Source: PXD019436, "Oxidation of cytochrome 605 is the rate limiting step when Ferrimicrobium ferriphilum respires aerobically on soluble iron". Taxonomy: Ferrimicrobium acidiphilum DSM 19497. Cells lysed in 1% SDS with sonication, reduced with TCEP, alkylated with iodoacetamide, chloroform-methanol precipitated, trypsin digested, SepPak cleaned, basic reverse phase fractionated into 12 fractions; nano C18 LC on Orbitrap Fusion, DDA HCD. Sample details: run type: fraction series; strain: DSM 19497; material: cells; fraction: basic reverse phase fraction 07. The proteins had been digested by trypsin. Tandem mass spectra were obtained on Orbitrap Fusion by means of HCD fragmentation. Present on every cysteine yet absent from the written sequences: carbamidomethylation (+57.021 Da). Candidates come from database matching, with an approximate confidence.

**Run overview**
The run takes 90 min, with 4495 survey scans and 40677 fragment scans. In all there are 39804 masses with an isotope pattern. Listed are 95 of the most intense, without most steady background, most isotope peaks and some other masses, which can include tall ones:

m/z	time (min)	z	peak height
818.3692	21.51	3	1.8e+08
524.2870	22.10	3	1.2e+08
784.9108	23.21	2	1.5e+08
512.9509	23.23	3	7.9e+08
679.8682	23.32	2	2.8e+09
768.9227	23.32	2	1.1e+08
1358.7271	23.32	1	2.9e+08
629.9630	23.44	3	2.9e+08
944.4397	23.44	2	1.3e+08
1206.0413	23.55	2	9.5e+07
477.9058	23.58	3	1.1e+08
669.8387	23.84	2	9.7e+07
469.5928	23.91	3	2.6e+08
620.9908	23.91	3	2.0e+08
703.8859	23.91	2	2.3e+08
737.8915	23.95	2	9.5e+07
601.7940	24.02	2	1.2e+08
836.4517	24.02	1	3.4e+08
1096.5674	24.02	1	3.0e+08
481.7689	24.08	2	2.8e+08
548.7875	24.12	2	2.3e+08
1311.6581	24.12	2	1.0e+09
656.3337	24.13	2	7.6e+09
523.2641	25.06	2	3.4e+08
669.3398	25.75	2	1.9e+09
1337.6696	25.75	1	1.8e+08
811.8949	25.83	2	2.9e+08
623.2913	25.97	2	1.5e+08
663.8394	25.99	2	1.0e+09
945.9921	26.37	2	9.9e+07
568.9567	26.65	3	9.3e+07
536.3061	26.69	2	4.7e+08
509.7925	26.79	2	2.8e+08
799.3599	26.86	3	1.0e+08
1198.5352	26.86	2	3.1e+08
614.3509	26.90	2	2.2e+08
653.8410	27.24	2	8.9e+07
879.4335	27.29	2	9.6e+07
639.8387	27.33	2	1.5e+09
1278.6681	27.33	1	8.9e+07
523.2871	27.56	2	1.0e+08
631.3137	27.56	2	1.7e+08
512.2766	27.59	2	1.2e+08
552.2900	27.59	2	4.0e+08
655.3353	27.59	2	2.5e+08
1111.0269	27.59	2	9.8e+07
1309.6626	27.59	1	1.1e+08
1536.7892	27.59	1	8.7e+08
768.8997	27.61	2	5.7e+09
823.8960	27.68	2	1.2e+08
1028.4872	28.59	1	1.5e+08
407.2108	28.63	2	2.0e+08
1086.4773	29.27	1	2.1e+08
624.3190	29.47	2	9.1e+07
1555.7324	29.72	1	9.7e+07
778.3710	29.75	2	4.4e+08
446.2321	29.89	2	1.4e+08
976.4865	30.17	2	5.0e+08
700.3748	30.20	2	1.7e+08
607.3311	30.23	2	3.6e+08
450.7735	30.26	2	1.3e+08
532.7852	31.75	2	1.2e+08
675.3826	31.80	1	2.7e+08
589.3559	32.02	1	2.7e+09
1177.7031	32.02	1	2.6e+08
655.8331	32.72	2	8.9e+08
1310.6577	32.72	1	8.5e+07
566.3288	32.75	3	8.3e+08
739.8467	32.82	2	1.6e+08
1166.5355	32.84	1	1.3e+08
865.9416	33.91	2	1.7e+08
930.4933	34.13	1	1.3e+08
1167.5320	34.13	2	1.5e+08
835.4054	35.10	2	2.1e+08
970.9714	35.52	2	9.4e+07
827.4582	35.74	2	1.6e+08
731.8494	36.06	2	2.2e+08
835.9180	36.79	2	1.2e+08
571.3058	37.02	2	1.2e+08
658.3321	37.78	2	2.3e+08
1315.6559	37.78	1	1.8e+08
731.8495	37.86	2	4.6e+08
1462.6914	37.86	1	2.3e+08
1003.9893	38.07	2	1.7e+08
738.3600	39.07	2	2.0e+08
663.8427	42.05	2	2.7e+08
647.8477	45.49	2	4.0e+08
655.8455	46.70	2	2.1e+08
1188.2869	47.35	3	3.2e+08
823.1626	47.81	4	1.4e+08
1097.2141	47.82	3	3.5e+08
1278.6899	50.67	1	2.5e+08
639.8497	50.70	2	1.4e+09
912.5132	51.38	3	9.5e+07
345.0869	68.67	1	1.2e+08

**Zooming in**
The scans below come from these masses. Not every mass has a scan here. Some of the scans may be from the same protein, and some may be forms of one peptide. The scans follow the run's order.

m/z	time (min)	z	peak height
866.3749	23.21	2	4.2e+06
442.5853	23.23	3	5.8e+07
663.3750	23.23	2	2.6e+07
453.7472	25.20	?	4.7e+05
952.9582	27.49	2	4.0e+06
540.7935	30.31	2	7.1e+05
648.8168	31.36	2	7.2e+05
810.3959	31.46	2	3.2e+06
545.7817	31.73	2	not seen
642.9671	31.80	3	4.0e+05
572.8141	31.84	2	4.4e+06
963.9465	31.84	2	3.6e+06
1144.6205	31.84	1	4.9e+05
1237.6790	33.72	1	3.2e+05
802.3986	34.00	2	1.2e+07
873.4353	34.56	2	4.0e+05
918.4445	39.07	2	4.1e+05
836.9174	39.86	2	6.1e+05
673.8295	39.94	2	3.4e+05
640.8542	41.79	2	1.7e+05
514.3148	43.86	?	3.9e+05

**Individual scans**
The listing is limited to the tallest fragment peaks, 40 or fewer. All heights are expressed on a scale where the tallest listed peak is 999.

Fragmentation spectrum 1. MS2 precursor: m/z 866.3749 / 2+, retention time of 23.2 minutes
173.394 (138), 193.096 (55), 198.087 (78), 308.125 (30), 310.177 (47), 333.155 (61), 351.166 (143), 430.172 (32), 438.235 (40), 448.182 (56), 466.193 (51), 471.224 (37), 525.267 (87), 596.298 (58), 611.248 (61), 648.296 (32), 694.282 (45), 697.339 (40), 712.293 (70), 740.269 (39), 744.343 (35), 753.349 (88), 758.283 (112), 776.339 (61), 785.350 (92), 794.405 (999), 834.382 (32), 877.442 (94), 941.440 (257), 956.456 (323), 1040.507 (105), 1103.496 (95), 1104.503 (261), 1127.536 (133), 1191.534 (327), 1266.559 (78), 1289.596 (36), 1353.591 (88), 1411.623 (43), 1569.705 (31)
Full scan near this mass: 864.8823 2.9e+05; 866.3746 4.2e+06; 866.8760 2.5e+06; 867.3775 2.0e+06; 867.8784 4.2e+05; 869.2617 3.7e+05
Candidate: (ac)-SHQFSSQSAFSSM(ox)SR
Confidence in the match: 25%
Not ruled out: anything else 75%
Labelled peaks: {"1103.496": "y10", "466.193": "b8^2+", "611.248": "b5-H2O"}

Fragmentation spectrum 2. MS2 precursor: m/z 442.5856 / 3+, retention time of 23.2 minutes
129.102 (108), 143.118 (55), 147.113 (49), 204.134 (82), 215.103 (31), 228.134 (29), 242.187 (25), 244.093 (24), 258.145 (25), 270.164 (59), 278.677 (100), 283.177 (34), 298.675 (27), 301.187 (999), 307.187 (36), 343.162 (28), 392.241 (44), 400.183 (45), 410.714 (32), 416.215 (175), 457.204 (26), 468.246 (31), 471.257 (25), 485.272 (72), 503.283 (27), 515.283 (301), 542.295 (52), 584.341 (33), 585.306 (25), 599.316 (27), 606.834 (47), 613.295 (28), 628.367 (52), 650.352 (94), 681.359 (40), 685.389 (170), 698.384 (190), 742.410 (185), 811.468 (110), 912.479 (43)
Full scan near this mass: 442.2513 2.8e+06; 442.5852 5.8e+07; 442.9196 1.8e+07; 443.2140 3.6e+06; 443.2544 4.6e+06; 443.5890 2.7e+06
Candidate: IKENVGGLVDPGK
Confidence in the match: 99%
Not ruled out: none
Labelled peaks: {"147.113": "y1", "204.134": "y2", "301.187": "y3", "416.215": "y4", "515.283": "y5", "258.145": "y5^2+", "628.367": "y6", "685.389": "y7", "742.410": "y8", "606.834": "y12^2+", "242.187": "b2", "485.272": "b4", "584.341": "b5", "698.384": "b7", "811.468": "b8", "129.102": "y1-H2O", "283.177": "y3-H2O", "468.246": "b4-NH3", "681.359": "b7-NH3", "215.103": "VD internal", "228.134": "GGL internal", "244.093": "EN internal", "343.162": "ENV internal", "400.183": "ENVG internal", "471.257": "KENV internal"}

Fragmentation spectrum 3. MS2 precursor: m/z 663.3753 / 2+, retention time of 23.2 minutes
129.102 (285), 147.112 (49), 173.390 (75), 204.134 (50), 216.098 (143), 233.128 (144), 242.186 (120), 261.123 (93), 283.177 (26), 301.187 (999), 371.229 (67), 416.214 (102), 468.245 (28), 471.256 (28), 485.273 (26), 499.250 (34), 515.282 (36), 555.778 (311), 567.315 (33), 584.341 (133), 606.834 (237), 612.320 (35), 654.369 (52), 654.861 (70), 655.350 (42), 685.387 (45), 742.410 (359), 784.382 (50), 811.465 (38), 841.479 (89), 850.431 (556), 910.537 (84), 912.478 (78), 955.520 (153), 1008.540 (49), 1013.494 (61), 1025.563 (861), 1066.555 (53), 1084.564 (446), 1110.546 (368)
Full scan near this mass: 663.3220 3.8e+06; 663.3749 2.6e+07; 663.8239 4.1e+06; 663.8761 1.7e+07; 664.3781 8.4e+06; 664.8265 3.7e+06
Same neutral mass as scan 2, in a different charge state and at about the same time. Recurring here: scan 2's y1, y2, y3, y4, y5, y7, y8 and y12^2+.
Candidate: IKENVGGLVDPGK
Confidence in the match: 99%
Not ruled out: none
Labelled peaks: {"147.112": "y1", "204.134": "y2", "301.187": "y3", "416.214": "y4", "515.282": "y5", "685.387": "y7", "742.410": "y8", "841.479": "y9", "955.520": "y10", "1084.564": "y11", "606.834": "y12^2+", "242.186": "b2", "371.229": "b3", "485.273": "b4", "584.341": "b5", "811.465": "b8", "910.537": "b9", "1025.563": "b10", "129.102": "y1-H2O", "283.177": "y3-H2O", "1066.555": "y11-H2O", "468.245": "b4-NH3", "567.315": "b5-NH3", "1008.540": "b10-NH3", "654.369": "parent-H2O^2+", "654.861": "parent-NH3^2+", "471.256": "KENV internal"}

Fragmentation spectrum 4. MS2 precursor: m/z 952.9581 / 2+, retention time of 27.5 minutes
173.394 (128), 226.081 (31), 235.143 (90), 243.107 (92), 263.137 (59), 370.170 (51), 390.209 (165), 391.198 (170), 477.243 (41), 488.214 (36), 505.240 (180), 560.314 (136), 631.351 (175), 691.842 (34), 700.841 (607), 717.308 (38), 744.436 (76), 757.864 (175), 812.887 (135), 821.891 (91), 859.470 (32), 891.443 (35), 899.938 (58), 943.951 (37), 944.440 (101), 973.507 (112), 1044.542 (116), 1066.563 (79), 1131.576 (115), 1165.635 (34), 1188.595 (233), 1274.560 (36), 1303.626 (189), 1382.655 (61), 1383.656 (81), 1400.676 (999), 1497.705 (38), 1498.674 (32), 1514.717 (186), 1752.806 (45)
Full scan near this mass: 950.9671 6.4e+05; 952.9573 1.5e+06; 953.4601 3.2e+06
Candidate: YVQNPN(deam)GSANDIAGITNR
Confidence in the match: 99%
Not ruled out: none
Labelled peaks: {"390.209": "y3", "560.314": "y5", "631.351": "y6", "744.436": "y7", "859.470": "y8", "973.507": "y9", "1044.542": "y10", "1131.576": "y11", "1188.595": "y12", "1303.626": "y13", "1400.676": "y14", "700.841": "y14^2+", "1514.717": "y15", "757.864": "y15^2+", "821.891": "y16^2+", "263.137": "b2", "391.198": "b3", "505.240": "b4", "1274.560": "b12", "1382.655": "y14-H2O", "1383.656": "y14-NH3", "691.842": "y14-H2O^2+", "812.887": "y16-H2O^2+", "488.214": "b4-NH3", "1497.705": "b15-H2O", "1498.674": "b15-NH3", "235.143": "a2", "477.243": "a4", "943.951": "parent-H2O^2+", "944.440": "parent-NH3^2+", "243.107": "QN internal"}

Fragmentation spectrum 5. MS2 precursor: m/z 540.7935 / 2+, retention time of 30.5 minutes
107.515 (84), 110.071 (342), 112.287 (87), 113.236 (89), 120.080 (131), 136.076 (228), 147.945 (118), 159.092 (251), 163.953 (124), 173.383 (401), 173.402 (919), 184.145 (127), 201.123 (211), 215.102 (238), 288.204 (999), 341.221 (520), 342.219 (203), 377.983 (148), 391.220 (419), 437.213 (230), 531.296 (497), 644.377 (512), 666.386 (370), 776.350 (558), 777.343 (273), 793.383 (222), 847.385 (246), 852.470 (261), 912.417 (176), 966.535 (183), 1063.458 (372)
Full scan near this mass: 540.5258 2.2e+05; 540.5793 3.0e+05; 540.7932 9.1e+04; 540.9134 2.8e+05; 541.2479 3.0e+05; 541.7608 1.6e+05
Candidate: DLAHLAGDLR
Confidence in the match: 99%
Not ruled out: none
Labelled peaks: {"288.204": "y2", "531.296": "y5", "644.377": "y6", "391.220": "y7^2+", "852.470": "y8", "437.213": "b4", "793.383": "b8", "201.123": "a2", "110.071": "imm H"}

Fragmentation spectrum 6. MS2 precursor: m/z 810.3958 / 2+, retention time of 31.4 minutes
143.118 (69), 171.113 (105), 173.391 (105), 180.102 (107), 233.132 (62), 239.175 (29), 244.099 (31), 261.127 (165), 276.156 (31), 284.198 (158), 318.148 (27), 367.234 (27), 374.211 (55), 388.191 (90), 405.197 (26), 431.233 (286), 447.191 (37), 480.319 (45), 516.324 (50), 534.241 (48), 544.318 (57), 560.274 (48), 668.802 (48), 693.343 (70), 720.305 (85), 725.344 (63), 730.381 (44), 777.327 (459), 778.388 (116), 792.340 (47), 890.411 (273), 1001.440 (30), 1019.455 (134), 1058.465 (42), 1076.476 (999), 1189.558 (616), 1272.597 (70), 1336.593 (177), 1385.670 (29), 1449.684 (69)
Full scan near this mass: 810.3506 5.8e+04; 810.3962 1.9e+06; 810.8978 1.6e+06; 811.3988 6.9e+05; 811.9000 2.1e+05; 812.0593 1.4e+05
Candidate: AVLM(ox)IGEIGGEEEEK
Confidence in the match: 99%
Not ruled out: none
Labelled peaks: {"276.156": "y2", "405.197": "y3", "534.241": "y4", "720.305": "y6", "777.327": "y7", "890.411": "y8", "1019.455": "y9", "1076.476": "y10", "1189.558": "y11", "1336.593": "y12", "668.802": "y12^2+", "1449.684": "y13", "725.344": "y13^2+", "171.113": "b2", "284.198": "b3", "431.233": "b4", "544.318": "b5", "730.381": "b7", "1001.440": "y9-H2O", "1058.465": "y10-H2O", "1272.597": "y12-CH4SO", "693.343": "y13-CH4SO^2+", "367.234": "b4-CH4SO", "480.319": "b5-CH4SO", "143.118": "a2", "516.324": "a5", "233.132": "LM(ox)-CO internal", "261.127": "LM(ox) internal", "318.148": "M(ox)IG internal", "374.211": "LM(ox)I internal", "447.191": "M(ox)IGE internal"}

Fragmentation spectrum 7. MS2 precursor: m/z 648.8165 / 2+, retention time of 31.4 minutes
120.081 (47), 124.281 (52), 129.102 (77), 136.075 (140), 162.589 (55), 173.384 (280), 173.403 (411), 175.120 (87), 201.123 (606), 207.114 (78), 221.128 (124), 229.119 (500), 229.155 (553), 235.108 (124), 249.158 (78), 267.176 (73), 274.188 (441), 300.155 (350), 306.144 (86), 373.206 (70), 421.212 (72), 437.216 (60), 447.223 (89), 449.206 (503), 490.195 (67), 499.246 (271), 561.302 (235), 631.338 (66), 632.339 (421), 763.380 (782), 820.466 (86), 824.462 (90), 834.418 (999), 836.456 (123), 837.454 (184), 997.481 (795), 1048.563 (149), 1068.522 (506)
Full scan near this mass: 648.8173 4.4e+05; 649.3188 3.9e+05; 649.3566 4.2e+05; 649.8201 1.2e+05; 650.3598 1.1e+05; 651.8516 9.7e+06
Candidate: DIAYAMAATDVR
Confidence in the match: 99%
Not ruled out: none
Labelled peaks: {"175.120": "y1", "274.188": "y2", "561.302": "y5", "632.339": "y6", "763.380": "y7", "834.418": "y8", "997.481": "y9", "499.246": "y9^2+", "1068.522": "y10", "229.119": "b2", "300.155": "b3", "201.123": "a2", "207.114": "AY-CO internal", "235.108": "AY internal", "306.144": "AYA internal", "136.075": "imm Y"}

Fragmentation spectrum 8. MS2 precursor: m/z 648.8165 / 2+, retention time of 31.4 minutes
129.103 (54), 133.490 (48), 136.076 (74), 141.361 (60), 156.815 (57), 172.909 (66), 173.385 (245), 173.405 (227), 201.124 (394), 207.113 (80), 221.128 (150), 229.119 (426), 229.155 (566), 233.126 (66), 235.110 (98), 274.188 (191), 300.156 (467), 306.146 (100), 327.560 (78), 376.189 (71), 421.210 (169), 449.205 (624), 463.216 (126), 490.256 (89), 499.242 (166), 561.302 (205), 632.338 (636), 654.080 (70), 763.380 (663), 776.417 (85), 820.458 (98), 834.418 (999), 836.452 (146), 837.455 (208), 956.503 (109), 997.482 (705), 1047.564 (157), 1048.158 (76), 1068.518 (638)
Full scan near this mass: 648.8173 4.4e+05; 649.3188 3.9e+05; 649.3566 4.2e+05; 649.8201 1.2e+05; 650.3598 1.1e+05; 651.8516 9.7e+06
The same precursor as scan 7 and at about the same time. Recurring here: scan 7's y2, y5, y6, y7, y8, y9, y9^2+ and y10.
Candidate: DIAYAMAATDVR
Confidence in the match: 99%
Not ruled out: none
Labelled peaks: {"274.188": "y2", "561.302": "y5", "632.338": "y6", "763.380": "y7", "834.418": "y8", "997.482": "y9", "499.242": "y9^2+", "1068.518": "y10", "229.119": "b2", "300.156": "b3", "463.216": "b4", "201.124": "a2", "207.113": "AY-CO internal", "235.110": "AY internal", "306.146": "AYA internal", "136.076": "imm Y"}

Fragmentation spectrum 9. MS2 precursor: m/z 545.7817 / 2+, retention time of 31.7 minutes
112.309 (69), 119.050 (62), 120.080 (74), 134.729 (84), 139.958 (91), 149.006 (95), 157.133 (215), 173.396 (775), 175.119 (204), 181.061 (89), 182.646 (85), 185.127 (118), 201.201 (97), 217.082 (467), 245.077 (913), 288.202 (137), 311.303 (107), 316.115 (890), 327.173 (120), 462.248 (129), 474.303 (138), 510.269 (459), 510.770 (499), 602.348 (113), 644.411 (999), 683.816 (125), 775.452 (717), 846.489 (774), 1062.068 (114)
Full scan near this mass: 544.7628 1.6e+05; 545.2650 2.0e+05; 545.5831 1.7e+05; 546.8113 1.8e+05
Candidate: DEAMVASVLR
Confidence in the match: 99%
Not ruled out: none
Labelled peaks: {"175.119": "y1", "288.202": "y2", "474.303": "y4", "644.411": "y6", "775.452": "y7", "846.489": "y8", "245.077": "b2", "316.115": "b3", "217.082": "a2"}

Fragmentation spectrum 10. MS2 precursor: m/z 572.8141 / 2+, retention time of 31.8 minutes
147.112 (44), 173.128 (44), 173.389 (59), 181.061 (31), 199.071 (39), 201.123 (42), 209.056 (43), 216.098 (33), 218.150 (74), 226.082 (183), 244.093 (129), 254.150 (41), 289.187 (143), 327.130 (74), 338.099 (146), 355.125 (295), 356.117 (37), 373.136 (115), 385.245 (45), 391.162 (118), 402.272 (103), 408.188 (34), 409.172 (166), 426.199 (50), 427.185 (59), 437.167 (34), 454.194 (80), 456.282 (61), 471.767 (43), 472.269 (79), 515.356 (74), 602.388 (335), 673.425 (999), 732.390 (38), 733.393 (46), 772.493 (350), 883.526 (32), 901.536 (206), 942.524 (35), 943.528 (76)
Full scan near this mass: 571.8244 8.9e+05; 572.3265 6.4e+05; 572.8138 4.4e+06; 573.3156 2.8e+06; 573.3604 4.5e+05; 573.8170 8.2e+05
Candidate: ENQ(deam)VASLLAAK
Confidence in the match: 99%
Not ruled out: none
Labelled peaks: {"147.112": "y1", "218.150": "y2", "289.187": "y3", "402.272": "y4", "515.356": "y5", "602.388": "y6", "673.425": "y7", "772.493": "y8", "901.536": "y9", "244.093": "b2", "373.136": "b3", "201.123": "y2-NH3", "385.245": "y4-NH3", "883.526": "y9-H2O", "226.082": "b2-H2O", "355.125": "b3-H2O", "454.194": "b4-H2O", "216.098": "a2"}

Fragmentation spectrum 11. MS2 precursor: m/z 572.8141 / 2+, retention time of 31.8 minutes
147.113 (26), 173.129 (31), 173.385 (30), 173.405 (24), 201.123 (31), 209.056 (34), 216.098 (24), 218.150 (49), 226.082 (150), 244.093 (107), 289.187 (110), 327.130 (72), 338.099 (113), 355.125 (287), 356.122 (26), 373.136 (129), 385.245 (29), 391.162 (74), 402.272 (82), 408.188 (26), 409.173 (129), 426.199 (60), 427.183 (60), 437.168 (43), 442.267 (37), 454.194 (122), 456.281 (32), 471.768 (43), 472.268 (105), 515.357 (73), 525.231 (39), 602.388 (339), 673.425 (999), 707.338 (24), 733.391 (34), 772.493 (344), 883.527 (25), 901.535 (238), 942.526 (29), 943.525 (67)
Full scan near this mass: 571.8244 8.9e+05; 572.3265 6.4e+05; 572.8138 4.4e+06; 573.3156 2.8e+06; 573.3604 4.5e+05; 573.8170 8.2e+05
Same precursor as scan 10 and at about the same time. Recurring here: that scan's y2, y3, y4, y5, y6, y7, y8 and y9.
Candidate: ENQ(deam)VASLLAAK
Confidence in the match: 99%
Not ruled out: none
Labelled peaks: {"147.113": "y1", "218.150": "y2", "289.187": "y3", "402.272": "y4", "515.357": "y5", "602.388": "y6", "673.425": "y7", "772.493": "y8", "901.535": "y9", "244.093": "b2", "373.136": "b3", "201.123": "y2-NH3", "385.245": "y4-NH3", "883.527": "y9-H2O", "442.267": "y9-H2O^2+", "226.082": "b2-H2O", "355.125": "b3-H2O", "454.194": "b4-H2O", "525.231": "b5-H2O", "216.098": "a2"}

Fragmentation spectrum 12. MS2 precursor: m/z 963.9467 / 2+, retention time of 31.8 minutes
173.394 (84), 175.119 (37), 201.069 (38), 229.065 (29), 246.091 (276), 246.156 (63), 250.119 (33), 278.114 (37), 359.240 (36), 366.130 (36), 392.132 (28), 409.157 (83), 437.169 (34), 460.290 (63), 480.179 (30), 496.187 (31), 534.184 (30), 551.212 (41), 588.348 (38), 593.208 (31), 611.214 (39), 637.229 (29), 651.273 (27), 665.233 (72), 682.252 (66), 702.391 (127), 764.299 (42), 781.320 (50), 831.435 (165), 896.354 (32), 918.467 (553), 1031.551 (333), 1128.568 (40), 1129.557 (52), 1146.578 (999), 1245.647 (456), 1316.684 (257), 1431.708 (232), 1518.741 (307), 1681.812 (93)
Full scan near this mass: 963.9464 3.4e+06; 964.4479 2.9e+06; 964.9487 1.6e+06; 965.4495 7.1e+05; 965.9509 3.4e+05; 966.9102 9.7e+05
Candidate: MNYSDAVDLSENQTLAR
Confidence in the match: 99%
Not ruled out: none
Labelled peaks: {"175.119": "y1", "246.156": "y2", "359.240": "y3", "460.290": "y4", "588.348": "y5", "702.391": "y6", "831.435": "y7", "918.467": "y8", "1031.551": "y9", "1146.578": "y10", "1245.647": "y11", "1316.684": "y12", "1431.708": "y13", "1518.741": "y14", "1681.812": "y15", "246.091": "b2", "409.157": "b3", "496.187": "b4", "611.214": "b5", "682.252": "b6", "781.320": "b7", "896.354": "b8", "1128.568": "y10-H2O", "1129.557": "y10-NH3", "229.065": "b2-NH3", "392.132": "b3-NH3", "593.208": "b5-H2O", "764.299": "b7-NH3", "250.119": "NY-CO internal", "278.114": "NY internal", "366.130": "YSD internal", "437.169": "YSDA internal"}

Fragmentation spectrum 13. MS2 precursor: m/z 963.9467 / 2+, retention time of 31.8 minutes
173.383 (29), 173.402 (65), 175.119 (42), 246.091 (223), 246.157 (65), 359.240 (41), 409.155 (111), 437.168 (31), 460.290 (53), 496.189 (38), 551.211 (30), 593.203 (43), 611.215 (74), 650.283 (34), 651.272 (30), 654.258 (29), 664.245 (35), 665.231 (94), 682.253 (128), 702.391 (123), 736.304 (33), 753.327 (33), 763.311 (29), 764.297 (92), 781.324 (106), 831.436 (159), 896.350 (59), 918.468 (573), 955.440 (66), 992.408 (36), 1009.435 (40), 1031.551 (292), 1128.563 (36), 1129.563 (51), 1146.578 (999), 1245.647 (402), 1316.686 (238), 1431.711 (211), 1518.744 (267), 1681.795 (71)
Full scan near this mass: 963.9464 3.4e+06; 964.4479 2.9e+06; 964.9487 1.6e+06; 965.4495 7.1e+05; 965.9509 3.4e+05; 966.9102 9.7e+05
The same precursor as scan 12 and at about the same time. Shared peaks include that scan's y8, y9, y10, y11, y12, y13, y14 and y15.
Candidate: MNYSDAVDLSENQTLAR
Confidence in the match: 99%
Not ruled out: none
Labelled peaks: {"175.119": "y1", "246.157": "y2", "359.240": "y3", "460.290": "y4", "702.391": "y6", "831.436": "y7", "918.468": "y8", "1031.551": "y9", "1146.578": "y10", "1245.647": "y11", "1316.686": "y12", "1431.711": "y13", "1518.744": "y14", "1681.795": "y15", "246.091": "b2", "409.155": "b3", "496.189": "b4", "611.215": "b5", "682.253": "b6", "781.324": "b7", "896.350": "b8", "1009.435": "b9", "1128.563": "y10-H2O", "593.203": "b5-H2O", "664.245": "b6-H2O", "665.231": "b6-NH3", "763.311": "b7-H2O", "764.297": "b7-NH3", "992.408": "b9-NH3", "654.258": "a6", "753.327": "a7", "955.440": "parent-NH3^2+", "437.168": "YSDA internal", "1129.563": "y10-H2O iso1"}

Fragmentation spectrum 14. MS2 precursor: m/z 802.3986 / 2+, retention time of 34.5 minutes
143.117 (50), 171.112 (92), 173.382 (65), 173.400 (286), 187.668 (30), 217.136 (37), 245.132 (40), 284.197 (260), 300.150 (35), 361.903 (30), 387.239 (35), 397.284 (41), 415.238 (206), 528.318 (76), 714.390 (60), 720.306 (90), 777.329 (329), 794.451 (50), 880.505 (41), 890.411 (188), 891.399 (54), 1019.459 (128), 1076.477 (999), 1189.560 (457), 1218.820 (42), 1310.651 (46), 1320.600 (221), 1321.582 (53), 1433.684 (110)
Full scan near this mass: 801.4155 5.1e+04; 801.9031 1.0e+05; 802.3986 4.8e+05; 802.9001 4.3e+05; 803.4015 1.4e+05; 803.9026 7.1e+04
Relative to scan 6, this peptide measures about 15.99 Da lighter. Recurring here: that scan's b2, b3, y6, y7, y8, y9, y10 and y11. Moved by the same mass: that scan's b4 to 415.238, b5 to 528.318, b7 to 714.390, y12 to 1320.600, y13 to 1433.684.
Candidate: AVLMIGEIGGEEEEK
Confidence in the match: 99%
Not ruled out: none
Labelled peaks: {"720.306": "y6", "777.329": "y7", "890.411": "y8", "1019.459": "y9", "1076.477": "y10", "1189.560": "y11", "1320.600": "y12", "1433.684": "y13", "171.112": "b2", "284.197": "b3", "415.238": "b4", "528.318": "b5", "714.390": "b7", "143.117": "a2", "217.136": "LM-CO internal", "245.132": "LM internal"}

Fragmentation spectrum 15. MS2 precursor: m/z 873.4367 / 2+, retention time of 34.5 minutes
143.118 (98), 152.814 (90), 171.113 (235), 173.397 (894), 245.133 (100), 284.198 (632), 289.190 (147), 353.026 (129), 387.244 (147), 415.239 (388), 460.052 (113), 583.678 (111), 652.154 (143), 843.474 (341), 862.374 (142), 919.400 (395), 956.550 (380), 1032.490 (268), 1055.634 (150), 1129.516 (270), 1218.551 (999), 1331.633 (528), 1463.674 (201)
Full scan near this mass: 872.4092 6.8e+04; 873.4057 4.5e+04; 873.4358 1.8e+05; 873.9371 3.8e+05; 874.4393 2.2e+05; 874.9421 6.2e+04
Against scan 14, this peptide measures about 142.08 Da heavier. The peaks in common include that scan's b2, b3 and b4. Moved by the same mass: scan 14's y6 to 862.374 (y8 here), y7 to 919.400 (y9 here), y8 to 1032.490 (y10 here), y10 to 1218.551 (y12 here), y11 to 1331.633 (y13 here).
Candidate: AVLMIGEIGGEEEEKAA
Confidence in the match: 99%
Not ruled out: none
Labelled peaks: {"289.190": "y3", "862.374": "y8", "919.400": "y9", "1032.490": "y10", "1218.551": "y12", "1331.633": "y13", "171.113": "b2", "284.198": "b3", "415.239": "b4", "143.118": "a2", "387.244": "a4", "245.133": "LM internal"}

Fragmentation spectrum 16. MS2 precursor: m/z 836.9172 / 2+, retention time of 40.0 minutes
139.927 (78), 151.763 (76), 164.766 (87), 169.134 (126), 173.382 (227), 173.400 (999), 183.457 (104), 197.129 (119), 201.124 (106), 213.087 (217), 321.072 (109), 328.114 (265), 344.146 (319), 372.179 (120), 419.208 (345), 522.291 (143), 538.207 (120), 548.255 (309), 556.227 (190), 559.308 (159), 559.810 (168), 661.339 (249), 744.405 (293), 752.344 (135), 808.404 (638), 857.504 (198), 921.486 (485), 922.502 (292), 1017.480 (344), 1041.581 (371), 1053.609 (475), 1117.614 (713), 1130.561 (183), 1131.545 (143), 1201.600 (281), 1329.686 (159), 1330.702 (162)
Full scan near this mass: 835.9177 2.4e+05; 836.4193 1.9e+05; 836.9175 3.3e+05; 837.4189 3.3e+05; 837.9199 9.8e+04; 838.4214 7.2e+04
Candidate: IDDPDPVLFLEPM(ox)R
Confidence in the match: 95%
Not ruled out: none
Labelled peaks: {"419.208": "y3", "548.255": "y4", "661.339": "y5", "808.404": "y6", "921.486": "y7", "1117.614": "y9", "559.308": "y9^2+", "1329.686": "y11", "344.146": "b3", "556.227": "b5", "752.344": "b7", "744.405": "y6-CH4SO", "1053.609": "y9-CH4SO", "538.207": "b5-H2O", "201.124": "a2", "169.134": "PV-CO internal", "197.129": "PV internal", "213.087": "DP internal", "328.114": "DDP internal", "522.291": "PDPVL internal", "559.810": "y9^2+ iso1"}

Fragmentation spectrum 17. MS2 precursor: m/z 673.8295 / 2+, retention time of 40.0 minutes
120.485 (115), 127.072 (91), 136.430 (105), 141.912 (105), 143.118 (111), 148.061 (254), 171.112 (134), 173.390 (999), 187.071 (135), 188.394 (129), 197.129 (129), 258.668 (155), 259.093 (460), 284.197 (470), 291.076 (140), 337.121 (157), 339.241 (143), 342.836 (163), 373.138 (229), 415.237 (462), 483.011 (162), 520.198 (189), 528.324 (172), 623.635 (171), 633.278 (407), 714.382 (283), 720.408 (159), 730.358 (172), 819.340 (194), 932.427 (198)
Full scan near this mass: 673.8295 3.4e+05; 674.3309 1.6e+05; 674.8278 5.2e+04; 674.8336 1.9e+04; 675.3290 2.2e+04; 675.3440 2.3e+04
Compared with scan 14, the neutral mass is about 257.14 Da lighter. Shared peaks include scan 14's b2, b3, b4, b5 and b7. Shifted by that mass: scan 14's y7 to 520.198 (y5 here), y8 to 633.278 (y6 here), y10 to 819.340 (y8 here), y11 to 932.427 (y9 here).
Candidate: AVLMIGEIGGEEE
Confidence in the match: 99%
Not ruled out: none
Labelled peaks: {"148.061": "y1", "520.198": "y5", "633.278": "y6", "819.340": "y8", "932.427": "y9", "171.112": "b2", "284.197": "b3", "415.237": "b4", "528.324": "b5", "714.382": "b7", "259.093": "y2-H2O", "143.118": "a2", "187.071": "GE internal", "373.138": "GGEE internal"}

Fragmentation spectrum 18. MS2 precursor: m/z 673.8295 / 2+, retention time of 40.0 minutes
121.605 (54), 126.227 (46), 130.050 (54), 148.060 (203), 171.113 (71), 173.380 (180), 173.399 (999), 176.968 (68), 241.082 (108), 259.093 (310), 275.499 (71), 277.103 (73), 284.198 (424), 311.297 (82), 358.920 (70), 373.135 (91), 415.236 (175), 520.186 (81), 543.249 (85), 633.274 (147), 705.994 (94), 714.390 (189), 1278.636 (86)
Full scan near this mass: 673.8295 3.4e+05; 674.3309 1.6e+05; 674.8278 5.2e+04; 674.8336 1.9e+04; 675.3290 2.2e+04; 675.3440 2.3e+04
Same precursor as scan 17 and at about the same time. Shared peaks include that scan's b2, b3, b4, b7, y1, y5 and y6.
Candidate: AVLMIGEIGGEEE
Confidence in the match: 99%
Not ruled out: none
Labelled peaks: {"148.060": "y1", "277.103": "y2", "520.186": "y5", "633.274": "y6", "171.113": "b2", "284.198": "b3", "415.236": "b4", "714.390": "b7", "130.050": "y1-H2O", "259.093": "y2-H2O", "373.135": "GGEE internal"}

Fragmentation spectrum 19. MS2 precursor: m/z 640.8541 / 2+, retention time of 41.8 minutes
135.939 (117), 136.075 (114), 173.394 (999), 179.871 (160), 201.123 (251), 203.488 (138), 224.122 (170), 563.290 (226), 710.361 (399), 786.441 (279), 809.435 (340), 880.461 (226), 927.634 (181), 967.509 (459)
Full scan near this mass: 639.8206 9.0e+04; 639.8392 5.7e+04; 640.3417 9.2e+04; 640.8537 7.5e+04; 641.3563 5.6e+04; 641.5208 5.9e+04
Candidate: LSLSAVFPSFGR
Confidence in the match: 99%
Not ruled out: none
Labelled peaks: {"563.290": "y5", "710.361": "y6", "809.435": "y7", "880.461": "y8", "967.509": "y9", "201.123": "b2"}

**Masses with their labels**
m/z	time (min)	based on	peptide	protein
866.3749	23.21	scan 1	(ac)-SHQFSSQSAFSSM(ox)SR (only a guess)	-
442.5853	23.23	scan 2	IKENVGGLVDPGK	secF
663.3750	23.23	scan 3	IKENVGGLVDPGK	secF
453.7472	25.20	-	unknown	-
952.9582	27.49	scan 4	YVQNPN(deam)GSANDIAGITNR	purQ
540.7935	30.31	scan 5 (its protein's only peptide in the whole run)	DLAHLAGDLR	Phosphotransferase enzyme family protein (A0A0D8FUK6) (rests on one peptide)
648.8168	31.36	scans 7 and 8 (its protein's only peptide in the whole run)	DIAYAMAATDVR	spoIIIE (rests on one peptide)
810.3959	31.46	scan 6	AVLM(ox)IGEIGGEEEEK	sucD
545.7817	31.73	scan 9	DEAMVASVLR	sucD
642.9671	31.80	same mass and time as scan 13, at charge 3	MNYSDAVDLSENQTLAR	secF
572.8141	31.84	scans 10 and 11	ENQ(deam)VASLLAAK	secF
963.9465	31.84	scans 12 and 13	MNYSDAVDLSENQTLAR	secF
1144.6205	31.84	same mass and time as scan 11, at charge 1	ENQ(deam)VASLLAAK	secF
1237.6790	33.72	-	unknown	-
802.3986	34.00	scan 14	AVLMIGEIGGEEEEK	sucD
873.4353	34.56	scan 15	AVLMIGEIGGEEEEKAA	sucD
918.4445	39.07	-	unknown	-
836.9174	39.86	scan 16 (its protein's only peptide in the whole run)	IDDPDPVLFLEPM(ox)R	pdhB (rests on one peptide)
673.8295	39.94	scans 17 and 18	AVLMIGEIGGEEE	sucD
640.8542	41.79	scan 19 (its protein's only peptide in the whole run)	LSLSAVFPSFGR	truB (rests on one peptide)
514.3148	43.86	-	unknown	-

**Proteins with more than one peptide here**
- Scans 2, 3, 10, 11, 12 and 13: 3 peptides of Protein-export membrane protein SecF (secF, A0A0D8FY72). These scans cover residues 140-150 and 250-279 of its 365 residues.
- Scans 6, 9, 14, 15, 17 and 18: 4 peptides of Succinate--CoA ligase [ADP-forming] subunit alpha (sucD, A0A0D8FSZ0). These scans cover residues 104-113 and 206-222 of its 294 residues.